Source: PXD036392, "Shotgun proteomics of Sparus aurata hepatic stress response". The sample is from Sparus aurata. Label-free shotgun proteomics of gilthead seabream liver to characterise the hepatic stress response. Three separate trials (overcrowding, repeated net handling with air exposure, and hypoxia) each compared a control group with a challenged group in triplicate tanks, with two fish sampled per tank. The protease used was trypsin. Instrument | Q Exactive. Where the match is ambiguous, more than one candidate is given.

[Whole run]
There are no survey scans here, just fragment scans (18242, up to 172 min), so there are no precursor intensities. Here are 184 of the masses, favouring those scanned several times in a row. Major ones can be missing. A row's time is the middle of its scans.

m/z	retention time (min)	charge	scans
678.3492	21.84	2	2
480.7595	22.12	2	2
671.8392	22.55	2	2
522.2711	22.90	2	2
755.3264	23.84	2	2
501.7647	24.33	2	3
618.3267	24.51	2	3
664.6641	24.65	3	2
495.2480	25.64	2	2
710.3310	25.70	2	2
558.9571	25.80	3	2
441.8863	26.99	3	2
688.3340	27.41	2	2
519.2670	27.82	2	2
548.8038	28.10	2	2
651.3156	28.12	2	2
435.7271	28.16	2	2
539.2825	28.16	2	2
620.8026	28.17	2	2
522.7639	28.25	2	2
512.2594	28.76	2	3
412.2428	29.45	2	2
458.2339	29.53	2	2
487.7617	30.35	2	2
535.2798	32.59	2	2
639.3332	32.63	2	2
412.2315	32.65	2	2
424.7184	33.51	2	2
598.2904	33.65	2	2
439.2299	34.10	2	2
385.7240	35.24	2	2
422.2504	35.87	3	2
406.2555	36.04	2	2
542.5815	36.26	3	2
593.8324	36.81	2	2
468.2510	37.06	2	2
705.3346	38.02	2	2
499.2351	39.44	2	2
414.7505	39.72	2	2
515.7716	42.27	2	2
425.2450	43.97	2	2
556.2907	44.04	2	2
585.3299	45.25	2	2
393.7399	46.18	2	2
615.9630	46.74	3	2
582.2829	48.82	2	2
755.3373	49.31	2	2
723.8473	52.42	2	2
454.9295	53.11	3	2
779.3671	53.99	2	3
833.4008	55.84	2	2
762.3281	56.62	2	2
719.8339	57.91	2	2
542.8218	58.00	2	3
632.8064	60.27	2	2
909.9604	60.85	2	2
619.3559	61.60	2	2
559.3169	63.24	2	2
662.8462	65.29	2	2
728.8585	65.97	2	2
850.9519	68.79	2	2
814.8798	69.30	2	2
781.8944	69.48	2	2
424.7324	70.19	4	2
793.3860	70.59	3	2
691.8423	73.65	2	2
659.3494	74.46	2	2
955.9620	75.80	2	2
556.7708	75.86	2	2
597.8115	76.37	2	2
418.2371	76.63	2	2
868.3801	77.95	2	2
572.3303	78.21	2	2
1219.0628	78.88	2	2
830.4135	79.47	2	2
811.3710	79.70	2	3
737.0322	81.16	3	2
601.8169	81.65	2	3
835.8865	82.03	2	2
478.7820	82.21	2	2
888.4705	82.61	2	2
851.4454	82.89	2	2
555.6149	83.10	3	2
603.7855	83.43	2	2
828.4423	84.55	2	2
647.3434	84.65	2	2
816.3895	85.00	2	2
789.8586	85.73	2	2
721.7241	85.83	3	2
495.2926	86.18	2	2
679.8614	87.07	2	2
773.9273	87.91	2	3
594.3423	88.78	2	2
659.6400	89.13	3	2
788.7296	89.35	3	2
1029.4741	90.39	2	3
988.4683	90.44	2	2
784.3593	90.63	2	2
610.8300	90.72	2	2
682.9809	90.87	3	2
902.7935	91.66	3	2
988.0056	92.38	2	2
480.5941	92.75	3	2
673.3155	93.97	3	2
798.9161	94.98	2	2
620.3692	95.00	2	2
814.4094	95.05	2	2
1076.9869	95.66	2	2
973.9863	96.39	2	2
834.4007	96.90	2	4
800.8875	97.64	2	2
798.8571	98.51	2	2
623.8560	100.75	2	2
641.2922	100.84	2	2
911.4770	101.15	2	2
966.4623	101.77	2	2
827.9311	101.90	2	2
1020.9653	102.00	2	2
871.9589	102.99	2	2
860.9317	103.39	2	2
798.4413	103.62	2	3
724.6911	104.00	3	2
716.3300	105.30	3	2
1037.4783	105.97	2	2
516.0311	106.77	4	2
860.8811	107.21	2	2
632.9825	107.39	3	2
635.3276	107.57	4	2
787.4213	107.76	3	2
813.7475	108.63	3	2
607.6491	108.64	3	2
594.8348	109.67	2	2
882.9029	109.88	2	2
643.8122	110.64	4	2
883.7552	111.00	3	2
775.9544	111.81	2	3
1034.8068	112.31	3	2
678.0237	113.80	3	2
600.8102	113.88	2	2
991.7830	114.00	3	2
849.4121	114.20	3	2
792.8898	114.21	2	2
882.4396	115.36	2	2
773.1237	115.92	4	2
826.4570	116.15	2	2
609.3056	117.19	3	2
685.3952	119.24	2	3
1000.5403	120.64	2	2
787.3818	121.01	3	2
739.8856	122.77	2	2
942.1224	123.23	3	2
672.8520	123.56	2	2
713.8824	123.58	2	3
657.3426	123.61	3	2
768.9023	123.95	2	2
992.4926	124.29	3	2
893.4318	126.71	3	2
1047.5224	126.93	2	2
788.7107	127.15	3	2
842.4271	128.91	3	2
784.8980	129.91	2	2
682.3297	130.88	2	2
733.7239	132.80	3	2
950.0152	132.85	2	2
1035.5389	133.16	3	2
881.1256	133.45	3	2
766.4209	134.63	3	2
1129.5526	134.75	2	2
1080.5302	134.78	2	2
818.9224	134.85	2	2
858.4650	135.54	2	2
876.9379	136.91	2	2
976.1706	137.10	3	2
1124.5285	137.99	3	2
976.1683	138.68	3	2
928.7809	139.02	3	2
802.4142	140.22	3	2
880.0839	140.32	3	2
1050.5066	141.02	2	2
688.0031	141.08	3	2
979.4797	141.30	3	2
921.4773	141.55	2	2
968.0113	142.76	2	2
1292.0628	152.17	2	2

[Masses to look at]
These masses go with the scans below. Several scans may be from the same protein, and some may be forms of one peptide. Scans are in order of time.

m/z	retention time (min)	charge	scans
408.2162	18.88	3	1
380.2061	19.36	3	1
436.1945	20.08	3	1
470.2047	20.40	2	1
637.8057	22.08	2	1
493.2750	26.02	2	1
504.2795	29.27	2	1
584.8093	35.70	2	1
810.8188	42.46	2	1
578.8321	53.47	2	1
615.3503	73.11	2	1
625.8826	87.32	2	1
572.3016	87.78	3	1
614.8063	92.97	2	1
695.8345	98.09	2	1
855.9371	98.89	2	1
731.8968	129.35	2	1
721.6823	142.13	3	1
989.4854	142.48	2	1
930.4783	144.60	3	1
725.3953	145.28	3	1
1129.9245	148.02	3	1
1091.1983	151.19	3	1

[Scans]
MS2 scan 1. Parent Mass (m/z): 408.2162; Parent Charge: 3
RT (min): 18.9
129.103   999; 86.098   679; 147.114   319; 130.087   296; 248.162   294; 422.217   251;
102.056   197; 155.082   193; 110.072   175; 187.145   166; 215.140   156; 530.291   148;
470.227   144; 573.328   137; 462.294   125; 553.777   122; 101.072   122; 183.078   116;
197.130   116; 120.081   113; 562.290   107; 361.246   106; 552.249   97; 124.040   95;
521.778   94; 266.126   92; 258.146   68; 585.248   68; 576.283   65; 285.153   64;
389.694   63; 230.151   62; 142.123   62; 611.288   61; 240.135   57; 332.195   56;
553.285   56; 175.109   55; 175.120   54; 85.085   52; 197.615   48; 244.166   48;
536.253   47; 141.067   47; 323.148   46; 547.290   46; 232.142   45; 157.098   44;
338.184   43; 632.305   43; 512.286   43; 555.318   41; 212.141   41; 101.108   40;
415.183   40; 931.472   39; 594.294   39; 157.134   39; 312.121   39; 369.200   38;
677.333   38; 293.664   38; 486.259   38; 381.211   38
Fragment annotation:
129.103,y1-H2O
86.098,imm. L/I
147.114,y1
130.087,y1-NH3
248.162,y2
102.056,imm. E
530.291,y9-CH4SO++
573.328,y5-NH3
462.294,y4
553.777,y9-NH3++
101.072,imm. Q
562.290,y9++
361.246,y3
230.151,y2-H2O
553.285,y9-H2O++
101.108,imm. K
931.472,y8-CH4SO
369.200,y6++
486.259,b4
ID: VKEEM(ox)QTLTK (0.99)
From: Dihydropyrimidinase (DPYS, A0A671VFD2)

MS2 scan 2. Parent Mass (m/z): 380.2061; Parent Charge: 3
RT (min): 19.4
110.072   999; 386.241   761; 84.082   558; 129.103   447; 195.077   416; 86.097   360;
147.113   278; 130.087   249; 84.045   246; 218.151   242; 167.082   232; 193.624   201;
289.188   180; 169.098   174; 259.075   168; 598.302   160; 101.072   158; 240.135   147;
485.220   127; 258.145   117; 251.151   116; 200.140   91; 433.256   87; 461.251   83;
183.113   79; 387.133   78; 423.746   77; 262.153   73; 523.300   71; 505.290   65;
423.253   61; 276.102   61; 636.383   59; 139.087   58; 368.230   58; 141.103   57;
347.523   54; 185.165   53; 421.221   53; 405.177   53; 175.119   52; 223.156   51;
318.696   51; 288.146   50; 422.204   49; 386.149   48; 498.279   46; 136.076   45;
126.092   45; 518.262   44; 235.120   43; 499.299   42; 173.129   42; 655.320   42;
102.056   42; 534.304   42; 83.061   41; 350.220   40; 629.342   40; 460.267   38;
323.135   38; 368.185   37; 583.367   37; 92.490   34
Fragment annotation:
110.072,imm. H
386.241,y4
84.082,imm. K-NH3
129.103,y1-H2O
86.097,imm. L/I
147.113,y1
130.087,y1-NH3
84.045,imm. Q-NH3
218.151,y2
193.624,y4++
289.188,y3
169.098,int PA
259.075,b2-NH3
598.302,b5-H2O
101.072,a1
240.135,int PAA
485.220,b4-H2O
251.151,int LH
200.140,y2-H2O
387.133,b3-NH3
423.746,y8-NH3++
262.153,y5++
523.300,y5
276.102,b2
636.383,y6
368.230,y7++
141.103,int PA-CO
223.156,int LH-CO
318.696,y6++
386.149,b3-H2O
235.120,int HP
350.220,int VLH
368.185,b6-H2O++
ID: QM(ox)QVLHPAAK (0.99)
From: T-complex protein 1 subunit delta (CCT4, A0A671TEU4)

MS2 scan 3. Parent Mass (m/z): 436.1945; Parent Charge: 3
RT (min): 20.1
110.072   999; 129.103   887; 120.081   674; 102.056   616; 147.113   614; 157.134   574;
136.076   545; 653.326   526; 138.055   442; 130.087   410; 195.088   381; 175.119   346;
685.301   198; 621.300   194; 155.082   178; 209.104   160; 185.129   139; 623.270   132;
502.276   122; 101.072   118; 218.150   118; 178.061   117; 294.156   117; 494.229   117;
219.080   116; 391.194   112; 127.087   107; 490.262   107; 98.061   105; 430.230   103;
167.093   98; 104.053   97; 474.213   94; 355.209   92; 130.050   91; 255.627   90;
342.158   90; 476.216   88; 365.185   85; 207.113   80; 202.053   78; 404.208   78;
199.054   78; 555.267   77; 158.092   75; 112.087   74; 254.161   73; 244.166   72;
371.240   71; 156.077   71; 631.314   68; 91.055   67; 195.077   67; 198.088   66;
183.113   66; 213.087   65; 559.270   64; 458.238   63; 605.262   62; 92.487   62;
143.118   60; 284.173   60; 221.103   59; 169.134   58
Fragment annotation:
110.072,imm. H
129.103,a2
120.081,imm. F
102.056,imm. E
147.113,y1
130.087,y1-NH3
623.270,y5
218.150,y2
294.156,b3
494.229,y4
430.230,y4-CH4SO
104.053,imm. M
342.158,int GHF
476.216,y4-H2O
365.185,y3
555.267,b5
559.270,y5-CH4SO
605.262,y5-H2O
ID: VGHFNEEEM(ox)AK (0.99)
From: Tubulin folding cofactor B (TBCB, A0A671VWR8)

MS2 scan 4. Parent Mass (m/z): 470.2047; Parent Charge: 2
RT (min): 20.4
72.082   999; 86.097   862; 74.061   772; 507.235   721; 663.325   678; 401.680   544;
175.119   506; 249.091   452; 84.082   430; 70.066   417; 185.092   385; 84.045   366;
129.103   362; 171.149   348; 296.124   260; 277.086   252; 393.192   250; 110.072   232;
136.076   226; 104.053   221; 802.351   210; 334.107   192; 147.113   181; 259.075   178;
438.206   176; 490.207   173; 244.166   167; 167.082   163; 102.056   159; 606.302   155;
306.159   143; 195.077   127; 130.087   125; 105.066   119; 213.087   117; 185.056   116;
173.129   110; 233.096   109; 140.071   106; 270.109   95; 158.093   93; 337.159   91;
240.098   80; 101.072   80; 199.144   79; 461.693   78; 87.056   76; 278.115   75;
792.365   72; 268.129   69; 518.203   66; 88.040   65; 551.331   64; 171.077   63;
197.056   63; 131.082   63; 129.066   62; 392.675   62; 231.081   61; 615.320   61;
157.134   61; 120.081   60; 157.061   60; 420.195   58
Fragment annotation:
72.082,imm. V
507.235,y4
663.325,y6
175.119,y1
249.091,a2
84.045,imm. E-H2O
277.086,b2
393.192,y3
104.053,imm. M
334.107,b3
259.075,b2-H2O
438.206,precursor-CH4SO++
490.207,y4-NH3
102.056,imm. E
606.302,y5
306.159,y2
213.087,b2-CH4SO
270.109,b3-CH4SO
158.093,y1-NH3
461.693,precursor-NH3++
87.056,imm. N
792.365,y7
ID: M(ox)EGVNSMR (0.99)
From: Aldehyde dehydrogenase (aldh3a2b, A0A671W9Z7)

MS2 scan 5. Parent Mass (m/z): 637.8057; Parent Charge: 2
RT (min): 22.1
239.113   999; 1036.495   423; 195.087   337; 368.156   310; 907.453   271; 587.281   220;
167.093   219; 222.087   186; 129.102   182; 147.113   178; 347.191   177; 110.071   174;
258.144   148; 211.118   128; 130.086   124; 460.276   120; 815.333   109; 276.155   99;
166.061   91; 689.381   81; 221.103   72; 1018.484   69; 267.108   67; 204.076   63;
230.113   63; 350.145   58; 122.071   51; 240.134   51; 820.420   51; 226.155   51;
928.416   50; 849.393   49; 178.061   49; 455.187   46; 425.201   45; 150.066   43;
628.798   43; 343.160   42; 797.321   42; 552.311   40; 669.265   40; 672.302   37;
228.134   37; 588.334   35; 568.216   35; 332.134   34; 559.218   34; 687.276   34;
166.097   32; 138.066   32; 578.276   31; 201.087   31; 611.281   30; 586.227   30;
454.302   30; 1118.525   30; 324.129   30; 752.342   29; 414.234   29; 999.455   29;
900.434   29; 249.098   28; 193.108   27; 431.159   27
Fragment annotation:
239.113,b2
1036.495,y9
368.156,b3
907.453,y8
587.281,y10++
129.102,y1-H2O
147.113,y1
347.191,y3
110.071,imm. H
258.144,y2-H2O
211.118,a2
130.086,y1-NH3
460.276,y4
815.333,b7
276.155,y2
689.381,y6
221.103,b2-H2O
1018.484,y9-H2O
267.108,int HE
230.113,int TQ
350.145,b3-H2O
820.420,y7
928.416,b8
455.187,b4
628.798,precursor-H2O++
797.321,b7-H2O
669.265,b6-H2O
588.334,y5
568.216,b5-H2O
687.276,b6
578.276,y10-H2O++
201.087,int AE
586.227,b5
414.234,int TQLA
999.455,b9
249.098,int HE-H2O
ID: THESMTQLAEK (0.99)
From: Cytochrome P450, family 2, subfamily P, polypeptide 6 (LOC115591593, A0A671V956)
Looks chimeric with: LNDVAGPKPTAPSSQSESK/3 at m/z 638.33, with b2 228.134, b3 343.160, y7 752.342, y8 849.393, y11 1118.525

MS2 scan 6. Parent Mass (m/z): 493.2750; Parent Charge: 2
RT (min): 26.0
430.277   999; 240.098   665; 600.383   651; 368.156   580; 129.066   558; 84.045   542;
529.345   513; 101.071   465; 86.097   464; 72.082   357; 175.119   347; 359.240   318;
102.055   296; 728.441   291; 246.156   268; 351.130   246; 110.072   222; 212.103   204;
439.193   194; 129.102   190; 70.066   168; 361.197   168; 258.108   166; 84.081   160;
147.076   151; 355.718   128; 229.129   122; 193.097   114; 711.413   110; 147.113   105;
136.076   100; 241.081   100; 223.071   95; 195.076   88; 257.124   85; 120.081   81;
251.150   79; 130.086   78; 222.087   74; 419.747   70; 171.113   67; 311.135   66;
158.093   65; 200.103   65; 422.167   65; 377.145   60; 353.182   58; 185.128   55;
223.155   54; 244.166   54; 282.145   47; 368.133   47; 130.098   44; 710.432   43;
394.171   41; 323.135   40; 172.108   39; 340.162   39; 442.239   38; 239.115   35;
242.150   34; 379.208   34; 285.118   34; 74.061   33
Fragment annotation:
430.277,y4
240.098,b2-H2O
600.383,y6
368.156,b3-H2O
84.045,imm. E-H2O
529.345,y5
101.071,imm. Q
86.097,imm. L/I
72.082,imm. V
175.119,y1
359.240,y3
102.055,a1
728.441,y7
246.156,y2
439.193,b4-H2O
258.108,b2
229.129,y2-NH3
711.413,y7-NH3
241.081,b2-NH3
257.124,int QQ
171.113,int AV
158.093,y1-NH3
200.103,int QA
185.128,int AL
172.108,int QA-CO
242.150,int AVA
ID: EQQAVALAR (0.99)
From: Aldehyde dehydrogenase (aldh3a2b, A0A671W9Z7)

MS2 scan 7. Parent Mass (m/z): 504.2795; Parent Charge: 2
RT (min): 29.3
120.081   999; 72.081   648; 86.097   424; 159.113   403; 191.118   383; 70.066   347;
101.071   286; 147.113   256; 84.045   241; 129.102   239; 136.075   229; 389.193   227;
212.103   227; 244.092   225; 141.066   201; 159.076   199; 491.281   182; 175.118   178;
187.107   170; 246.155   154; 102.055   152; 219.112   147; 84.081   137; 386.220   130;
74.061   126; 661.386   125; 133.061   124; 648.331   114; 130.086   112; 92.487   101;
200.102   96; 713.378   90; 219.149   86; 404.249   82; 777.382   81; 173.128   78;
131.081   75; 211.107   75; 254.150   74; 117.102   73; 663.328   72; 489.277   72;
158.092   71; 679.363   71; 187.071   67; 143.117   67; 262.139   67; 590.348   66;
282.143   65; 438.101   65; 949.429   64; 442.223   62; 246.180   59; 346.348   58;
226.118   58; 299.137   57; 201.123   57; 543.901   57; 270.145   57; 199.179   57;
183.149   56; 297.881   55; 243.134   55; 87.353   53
Fragment annotation:
120.081,imm. F
72.081,imm. V
191.118,a2
101.071,imm. Q
147.113,y1
84.045,imm. Q-NH3
129.102,y1-H2O
491.281,y5
219.112,b2
84.081,imm. K-NH3
386.220,y8-H2O++
661.386,y7
130.086,y1-NH3
404.249,y4
590.348,y6
246.180,y2
ID: FAQAVSSAVK (0.99)
From: Cordon-bleu WH2 repeat protein like 1 (COBLL1, A0A671XJD6)

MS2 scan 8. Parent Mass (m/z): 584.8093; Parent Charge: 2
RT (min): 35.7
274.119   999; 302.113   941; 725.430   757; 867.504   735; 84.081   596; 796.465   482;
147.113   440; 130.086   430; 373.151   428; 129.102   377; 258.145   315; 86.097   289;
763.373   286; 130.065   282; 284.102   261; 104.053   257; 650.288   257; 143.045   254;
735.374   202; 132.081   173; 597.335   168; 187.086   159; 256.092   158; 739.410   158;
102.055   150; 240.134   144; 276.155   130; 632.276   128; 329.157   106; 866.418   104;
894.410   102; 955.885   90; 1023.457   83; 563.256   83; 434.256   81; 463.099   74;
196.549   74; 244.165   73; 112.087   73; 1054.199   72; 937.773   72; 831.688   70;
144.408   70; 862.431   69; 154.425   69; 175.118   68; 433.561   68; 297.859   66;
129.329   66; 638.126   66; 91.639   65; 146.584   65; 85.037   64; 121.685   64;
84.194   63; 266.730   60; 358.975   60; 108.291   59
Fragment annotation:
274.119,a2
302.113,b2
725.430,y6
867.504,y8
84.081,imm. K-NH3
796.465,y7
147.113,y1
130.086,y1-NH3
373.151,b3
129.102,y1-H2O
258.145,y2-H2O
284.102,b2-H2O
102.055,imm. E
240.134,int AAP
276.155,y2
434.256,y8++
112.087,imm. R-NH3
ID: DWAAPRPVEK (0.99)
From: Aldehyde dehydrogenase (aldh3a2b, A0A671W9Z7)
Looks chimeric with: RGDYASLMEK/2 at m/z 585.28, with b3 329.157, b5 563.256, b6 650.288, b7 763.373, b8 894.410, b9 1023.457

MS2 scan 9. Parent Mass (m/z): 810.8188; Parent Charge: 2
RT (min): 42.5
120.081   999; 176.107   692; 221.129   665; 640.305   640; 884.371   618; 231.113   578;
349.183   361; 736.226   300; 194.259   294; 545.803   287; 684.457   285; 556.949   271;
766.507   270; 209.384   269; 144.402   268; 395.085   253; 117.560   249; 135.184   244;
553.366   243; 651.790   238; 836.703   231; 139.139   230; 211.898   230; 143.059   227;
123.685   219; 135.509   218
Fragment annotation:
120.081,imm. F
221.129,a2
640.305,y6
884.371,y8
231.113,b2-H2O
349.183,y3
ID: FTEDDEDEGSFSSR (0.60)
From: ADP-ribosylation factor GTPase-activating protein 3 (ARFGAP3, A0A671VU95), if the peptide is right

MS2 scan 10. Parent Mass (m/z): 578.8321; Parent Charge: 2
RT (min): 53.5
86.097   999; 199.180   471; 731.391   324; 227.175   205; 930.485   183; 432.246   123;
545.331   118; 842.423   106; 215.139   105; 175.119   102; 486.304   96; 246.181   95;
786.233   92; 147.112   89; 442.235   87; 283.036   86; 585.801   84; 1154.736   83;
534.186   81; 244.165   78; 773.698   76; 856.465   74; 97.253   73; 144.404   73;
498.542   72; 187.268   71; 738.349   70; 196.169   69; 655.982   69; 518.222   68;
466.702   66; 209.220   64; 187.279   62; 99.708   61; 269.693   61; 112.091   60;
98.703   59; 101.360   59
Fragment annotation:
86.097,imm. L/I
199.180,a2
731.391,y7
227.175,b2
930.485,y9
432.246,y4
545.331,y5
842.423,y8-NH3
246.181,y2
147.112,y1
ID: LLAQGEIGEVK (0.99)
From: Trans-1,2-dihydrobenzene-1,2-diol dehydrogenase (LOC115580858, A0A671VNL1)

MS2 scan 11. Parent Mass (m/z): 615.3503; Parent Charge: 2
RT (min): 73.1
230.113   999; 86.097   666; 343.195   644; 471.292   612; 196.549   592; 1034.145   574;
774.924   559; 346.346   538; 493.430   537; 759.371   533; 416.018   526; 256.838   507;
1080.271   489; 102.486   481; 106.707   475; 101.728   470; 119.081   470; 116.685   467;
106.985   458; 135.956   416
Fragment annotation:
230.113,b2
86.097,imm. L/I
343.195,b3
471.292,y4
ID: TQLMALTPQVK (0.90)
From: E3 UFM1-protein ligase 1 (UFL1, A0A671U920)

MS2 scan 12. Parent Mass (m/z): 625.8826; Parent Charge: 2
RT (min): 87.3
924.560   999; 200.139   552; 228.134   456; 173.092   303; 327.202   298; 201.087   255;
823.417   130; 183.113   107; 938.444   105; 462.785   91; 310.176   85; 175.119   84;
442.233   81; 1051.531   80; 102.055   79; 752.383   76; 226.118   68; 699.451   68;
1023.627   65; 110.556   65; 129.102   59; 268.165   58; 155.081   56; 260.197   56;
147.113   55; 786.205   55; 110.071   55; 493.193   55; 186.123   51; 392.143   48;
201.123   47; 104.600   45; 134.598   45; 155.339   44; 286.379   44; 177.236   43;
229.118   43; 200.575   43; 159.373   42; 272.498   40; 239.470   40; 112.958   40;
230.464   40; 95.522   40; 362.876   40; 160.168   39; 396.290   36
Fragment annotation:
924.560,y8
200.139,a2
228.134,b2
327.202,b3
462.785,y8++
310.176,b3-NH3
175.119,y1
226.118,int PQ
699.451,y6
1023.627,y9
ID: NLVPQQALVLR (0.90)
From: Sodium/potassium-transporting ATPase subunit alpha (ATP1A1, A0A671YXN3)
Looks chimeric with: AELDATFEDLK/2 at m/z 626.31, with y1 147.113, b2 201.087, y2 260.197, y6 752.383, y7 823.417, y8 938.444, y9 1051.531

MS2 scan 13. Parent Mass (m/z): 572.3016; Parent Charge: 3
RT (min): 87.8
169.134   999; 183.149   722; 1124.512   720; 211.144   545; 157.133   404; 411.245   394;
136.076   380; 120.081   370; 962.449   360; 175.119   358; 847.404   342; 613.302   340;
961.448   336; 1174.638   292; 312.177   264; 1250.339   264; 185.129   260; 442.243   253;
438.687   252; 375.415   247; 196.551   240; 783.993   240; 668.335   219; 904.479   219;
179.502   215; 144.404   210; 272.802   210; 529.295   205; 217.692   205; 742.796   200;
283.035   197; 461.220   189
Fragment annotation:
1124.512,y9
157.133,a2
411.245,y3
136.076,imm. Y
120.081,imm. F
962.449,y8 iso1
175.119,y1
847.404,y7
613.302,y5
961.448,y8
312.177,y2
185.129,b2
ID: IAPVPLYNSFSDVHR (0.99)
From: Kynureninase (KYNU, A0A671YUM8)

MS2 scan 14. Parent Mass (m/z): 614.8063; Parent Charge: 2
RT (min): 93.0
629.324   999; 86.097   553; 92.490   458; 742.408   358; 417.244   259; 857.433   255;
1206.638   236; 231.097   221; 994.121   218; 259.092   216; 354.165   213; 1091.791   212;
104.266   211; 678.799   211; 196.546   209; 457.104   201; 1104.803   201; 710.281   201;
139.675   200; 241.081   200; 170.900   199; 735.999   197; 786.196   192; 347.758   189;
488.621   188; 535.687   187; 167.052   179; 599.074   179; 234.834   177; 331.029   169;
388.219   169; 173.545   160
Fragment annotation:
629.324,y5
86.097,imm. L/I
742.408,y6
417.244,y3
857.433,y7
231.097,a2
259.092,b2
354.165,b3-H2O
241.081,b2-H2O
ID: EELDLPDLER (0.99)
From: Cordon-bleu WH2 repeat protein like 1 (COBLL1, A0A671XJD6)

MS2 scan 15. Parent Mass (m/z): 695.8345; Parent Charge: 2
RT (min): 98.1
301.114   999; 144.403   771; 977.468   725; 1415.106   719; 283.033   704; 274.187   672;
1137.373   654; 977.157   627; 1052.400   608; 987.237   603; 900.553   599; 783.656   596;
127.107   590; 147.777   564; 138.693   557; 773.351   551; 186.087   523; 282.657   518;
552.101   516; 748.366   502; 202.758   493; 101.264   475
Fragment annotation:
301.114,b3
977.468,y8
274.187,y2
186.087,b2
ID: GQDLSQIMEDVR (0.90)
From: Keratin 18b (LOC115584132, A0A671XAV3) (or a close relative)

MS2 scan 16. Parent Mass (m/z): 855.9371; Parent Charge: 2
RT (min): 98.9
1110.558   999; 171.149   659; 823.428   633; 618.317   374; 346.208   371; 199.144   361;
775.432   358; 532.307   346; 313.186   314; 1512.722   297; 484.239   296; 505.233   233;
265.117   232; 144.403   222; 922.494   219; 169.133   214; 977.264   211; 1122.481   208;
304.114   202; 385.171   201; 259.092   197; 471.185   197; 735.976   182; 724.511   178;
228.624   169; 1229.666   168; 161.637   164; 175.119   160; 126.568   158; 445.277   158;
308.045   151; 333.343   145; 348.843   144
Fragment annotation:
1110.558,y11
171.149,a2
823.428,y8
346.208,y4
199.144,b2
532.307,y6
1512.722,y15
484.239,b5-H2O
922.494,y9
304.114,int SDT
445.277,y5
ID: VVSDTVGMVYQSVAGAK (0.90)
From: Perilipin (plin3, A0A671XBN6)

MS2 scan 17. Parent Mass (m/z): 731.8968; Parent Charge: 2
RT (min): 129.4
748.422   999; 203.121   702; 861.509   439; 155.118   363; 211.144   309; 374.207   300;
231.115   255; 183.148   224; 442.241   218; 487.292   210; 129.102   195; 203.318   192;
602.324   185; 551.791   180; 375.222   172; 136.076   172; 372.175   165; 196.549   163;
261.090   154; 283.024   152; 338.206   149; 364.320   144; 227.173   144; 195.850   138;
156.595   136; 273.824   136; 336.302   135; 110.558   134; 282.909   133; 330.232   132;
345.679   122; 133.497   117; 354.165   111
Fragment annotation:
748.422,y6
203.121,a2
861.509,y7
374.207,int PLY
231.115,b2
487.292,int LPLY
129.102,y1-H2O
375.222,y3
136.076,imm. Y
372.175,int EEL
354.165,int EEL-H2O
ID: VMEELLPLYIDK (0.90)
From: Aldehyde dehydrogenase (aldh3a2b, A0A671W9Z7)

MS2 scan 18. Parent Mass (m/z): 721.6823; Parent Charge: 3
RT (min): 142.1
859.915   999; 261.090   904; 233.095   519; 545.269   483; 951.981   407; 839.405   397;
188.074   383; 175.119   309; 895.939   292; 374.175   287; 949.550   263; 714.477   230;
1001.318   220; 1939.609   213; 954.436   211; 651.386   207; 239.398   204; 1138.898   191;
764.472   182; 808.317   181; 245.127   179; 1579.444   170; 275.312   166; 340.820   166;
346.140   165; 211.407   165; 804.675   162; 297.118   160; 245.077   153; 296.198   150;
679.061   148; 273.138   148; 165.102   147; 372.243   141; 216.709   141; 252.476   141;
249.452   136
Fragment annotation:
859.915,y14++
261.090,b2
233.095,a2
545.269,y5
951.981,y16++
839.405,y7
175.119,y1
374.175,b3
954.436,y8
245.127,int FP
273.138,y5++
ID: MELAPLRPWDDFFPGTDR (0.90)
From: PRA1 family protein (ARL6IP5, A0A671UBX2)

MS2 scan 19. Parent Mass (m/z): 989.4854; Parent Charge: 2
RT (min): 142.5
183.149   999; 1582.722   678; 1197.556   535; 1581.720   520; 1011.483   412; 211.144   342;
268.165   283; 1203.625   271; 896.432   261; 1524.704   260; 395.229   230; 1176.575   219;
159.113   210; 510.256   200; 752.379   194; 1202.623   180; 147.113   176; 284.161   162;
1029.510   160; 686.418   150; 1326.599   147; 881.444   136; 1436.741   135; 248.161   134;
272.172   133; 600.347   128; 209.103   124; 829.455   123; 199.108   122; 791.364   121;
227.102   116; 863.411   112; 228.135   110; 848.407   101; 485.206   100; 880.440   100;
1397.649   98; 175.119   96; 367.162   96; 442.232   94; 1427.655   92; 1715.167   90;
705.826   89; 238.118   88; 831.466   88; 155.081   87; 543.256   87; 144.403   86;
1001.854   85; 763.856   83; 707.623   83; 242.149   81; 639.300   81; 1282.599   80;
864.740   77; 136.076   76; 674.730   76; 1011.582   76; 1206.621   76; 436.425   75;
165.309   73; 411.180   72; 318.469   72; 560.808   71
Fragment annotation:
1582.722,y13 iso1
1197.556,y9
1581.720,y13
1011.483,y8
268.165,int PIG
896.432,y15++
1524.704,y12
395.229,y3
159.113,a2
510.256,y4
752.379,y6
147.113,y1
284.161,b3
1326.599,y10
248.161,y2
791.364,y13++
863.411,y7-NH3
880.440,y7
1427.655,y11
639.300,y5
ID: SVPIGPTEWMQLEDFTK (0.99)
From: Retinol dehydrogenase 1 (rdh1, A0A671YT31)

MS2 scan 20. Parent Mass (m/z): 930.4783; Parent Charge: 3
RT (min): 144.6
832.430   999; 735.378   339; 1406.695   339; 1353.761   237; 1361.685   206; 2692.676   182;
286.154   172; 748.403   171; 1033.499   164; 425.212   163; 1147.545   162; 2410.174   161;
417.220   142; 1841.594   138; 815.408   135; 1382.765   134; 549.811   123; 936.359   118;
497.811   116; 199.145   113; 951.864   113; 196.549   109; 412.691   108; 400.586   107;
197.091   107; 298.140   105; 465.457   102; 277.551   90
Fragment annotation:
832.430,y7
735.378,y6
1361.685,y12
1033.499,y9
425.212,y3
1147.545,y10
815.408,y7-NH3
199.145,b2
ID: VVGTDISLAQLEMALTNSNPPNVSYR (0.90)
From: Si:ch211-93g23.2 (LOC115576828, A0A671Y8Z8)

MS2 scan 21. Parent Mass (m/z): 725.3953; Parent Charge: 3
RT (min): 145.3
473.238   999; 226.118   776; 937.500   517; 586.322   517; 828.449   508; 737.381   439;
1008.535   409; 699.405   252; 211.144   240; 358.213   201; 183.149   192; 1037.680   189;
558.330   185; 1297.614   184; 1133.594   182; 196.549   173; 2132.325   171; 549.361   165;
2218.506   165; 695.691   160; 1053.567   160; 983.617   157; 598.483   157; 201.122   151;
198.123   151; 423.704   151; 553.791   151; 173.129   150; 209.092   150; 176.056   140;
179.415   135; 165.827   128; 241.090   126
Fragment annotation:
473.238,b4
226.118,int PQ
937.500,y8
586.322,b5
828.449,b7
737.381,y6
1008.535,y9
699.405,b6
211.144,b2
358.213,b3
183.149,a2
558.330,a5
1053.567,b9
201.122,int TV
198.123,int PQ-CO
173.129,int TV-CO
ID: PLFDIIEPQLATVNEYALK (0.99)
From: Perilipin (plin3, A0A671XBN6)

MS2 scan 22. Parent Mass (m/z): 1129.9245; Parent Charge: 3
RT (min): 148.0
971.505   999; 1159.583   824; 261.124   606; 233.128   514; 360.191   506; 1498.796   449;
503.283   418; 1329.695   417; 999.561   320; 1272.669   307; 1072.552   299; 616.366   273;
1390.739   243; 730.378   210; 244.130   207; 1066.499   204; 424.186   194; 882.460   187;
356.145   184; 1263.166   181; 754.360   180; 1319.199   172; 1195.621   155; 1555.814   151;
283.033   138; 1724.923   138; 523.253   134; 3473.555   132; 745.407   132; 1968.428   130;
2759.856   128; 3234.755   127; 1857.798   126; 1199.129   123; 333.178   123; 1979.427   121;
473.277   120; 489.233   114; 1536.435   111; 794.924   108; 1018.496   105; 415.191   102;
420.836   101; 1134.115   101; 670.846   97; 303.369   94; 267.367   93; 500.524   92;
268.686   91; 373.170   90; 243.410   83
Fragment annotation:
971.505,y9
1159.583,y11
261.124,int YP
233.128,int YP-CO
360.191,int PYV
1498.796,y27++
503.283,y5
1329.695,y13
1272.669,y12
1072.552,y10
616.366,y6
1390.739,b11
730.378,int PYVIQE
244.130,int DK
424.186,int YPY
356.145,int PEE
1319.199,y24++
523.253,int YPYV
745.407,y7
333.178,y3
473.277,int PYVI
489.233,b4
794.924,b13++
1134.115,y21++
ID: DIYPYVIQELRPTLDELGISTPEELGIDKA (0.99)
From: Cytochrome c oxidase subunit 5A, mitochondrial (COX5A, A0A671WGU6)

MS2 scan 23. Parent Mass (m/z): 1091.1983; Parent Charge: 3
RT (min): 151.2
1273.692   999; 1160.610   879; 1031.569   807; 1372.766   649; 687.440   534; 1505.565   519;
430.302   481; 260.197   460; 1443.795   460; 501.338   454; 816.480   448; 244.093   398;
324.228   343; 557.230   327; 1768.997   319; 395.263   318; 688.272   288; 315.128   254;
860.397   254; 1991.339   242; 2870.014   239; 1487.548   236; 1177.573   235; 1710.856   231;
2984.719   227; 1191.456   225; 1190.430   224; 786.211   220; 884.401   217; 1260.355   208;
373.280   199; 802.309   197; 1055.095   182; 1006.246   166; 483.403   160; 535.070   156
Fragment annotation:
1273.692,y12
1160.610,y11
1031.569,y10
1372.766,y13
687.440,y7
1505.565,b13
430.302,y4
260.197,y2
1443.795,y14
501.338,y5
816.480,y8
244.093,b2
324.228,int PLL
557.230,b5
395.263,int PLLA
688.272,b6
315.128,b3
1487.548,b13-H2O
373.280,y3
ID: DQANQMQENMEADPLLAVLESQESVAGLLK (0.99)
From: Protein phosphatase 6, regulatory subunit 2a (PPP6R2, A0A671Y9Z8)

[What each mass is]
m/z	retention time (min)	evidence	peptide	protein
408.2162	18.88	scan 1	VKEEM(ox)QTLTK	DPYS
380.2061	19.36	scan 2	QM(ox)QVLHPAAK	CCT4
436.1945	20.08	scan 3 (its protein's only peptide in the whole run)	VGHFNEEEM(ox)AK	TBCB (rests on one peptide)
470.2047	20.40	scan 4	M(ox)EGVNSMR	aldh3a2b
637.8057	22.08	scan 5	THESMTQLAEK	Cytochrome P450, family 2, subfamily P, polypeptide 6 (A0A671V956)
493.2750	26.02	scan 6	EQQAVALAR	aldh3a2b
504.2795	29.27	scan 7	FAQAVSSAVK	COBLL1
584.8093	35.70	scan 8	DWAAPRPVEK	aldh3a2b
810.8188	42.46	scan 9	FTEDDEDEGSFSSR (uncertain)	ARFGAP3, if the peptide is right
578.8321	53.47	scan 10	LLAQGEIGEVK	Trans-1,2-dihydrobenzene-1,2-diol dehydrogenase (A0A671VNL1)
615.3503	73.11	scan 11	TQLMALTPQVK	UFL1
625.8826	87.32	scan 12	NLVPQQALVLR	ATP1A1
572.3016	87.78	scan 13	IAPVPLYNSFSDVHR	KYNU
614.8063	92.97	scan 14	EELDLPDLER	COBLL1
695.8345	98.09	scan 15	GQDLSQIMEDVR	Keratin 18b (A0A671XAV3) (or a close relative)
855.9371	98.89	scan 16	VVSDTVGMVYQSVAGAK	plin3
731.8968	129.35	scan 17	VMEELLPLYIDK	aldh3a2b
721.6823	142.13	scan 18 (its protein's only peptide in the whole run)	MELAPLRPWDDFFPGTDR	ARL6IP5 (rests on one peptide)
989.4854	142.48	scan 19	SVPIGPTEWMQLEDFTK	rdh1
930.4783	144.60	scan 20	VVGTDISLAQLEMALTNSNPPNVSYR	Si:ch211-93g23.2 (A0A671Y8Z8)
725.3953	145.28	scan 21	PLFDIIEPQLATVNEYALK	plin3
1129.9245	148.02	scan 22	DIYPYVIQELRPTLDELGISTPEELGIDKA	COX5A
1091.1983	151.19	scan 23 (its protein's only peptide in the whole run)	DQANQMQENMEADPLLAVLESQESVAGLLK	PPP6R2 (rests on one peptide)

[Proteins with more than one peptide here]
- Scans 4, 6, 8 and 17: 4 peptides of Aldehyde dehydrogenase (aldh3a2b, A0A671W9Z7). These scans cover residues 4-12, 80-89, 149-160 and 435-442 of its 507 residues.
- Scans 7 and 14: 2 peptides of Cordon-bleu WH2 repeat protein like 1 (COBLL1, A0A671XJD6). These scans cover residues 645-654 and 963-972 of its 1053 residues.
- Scans 16 and 21: 2 peptides of Perilipin (plin3, A0A671XBN6). These scans cover residues 80-98 and 117-133 of its 426 residues.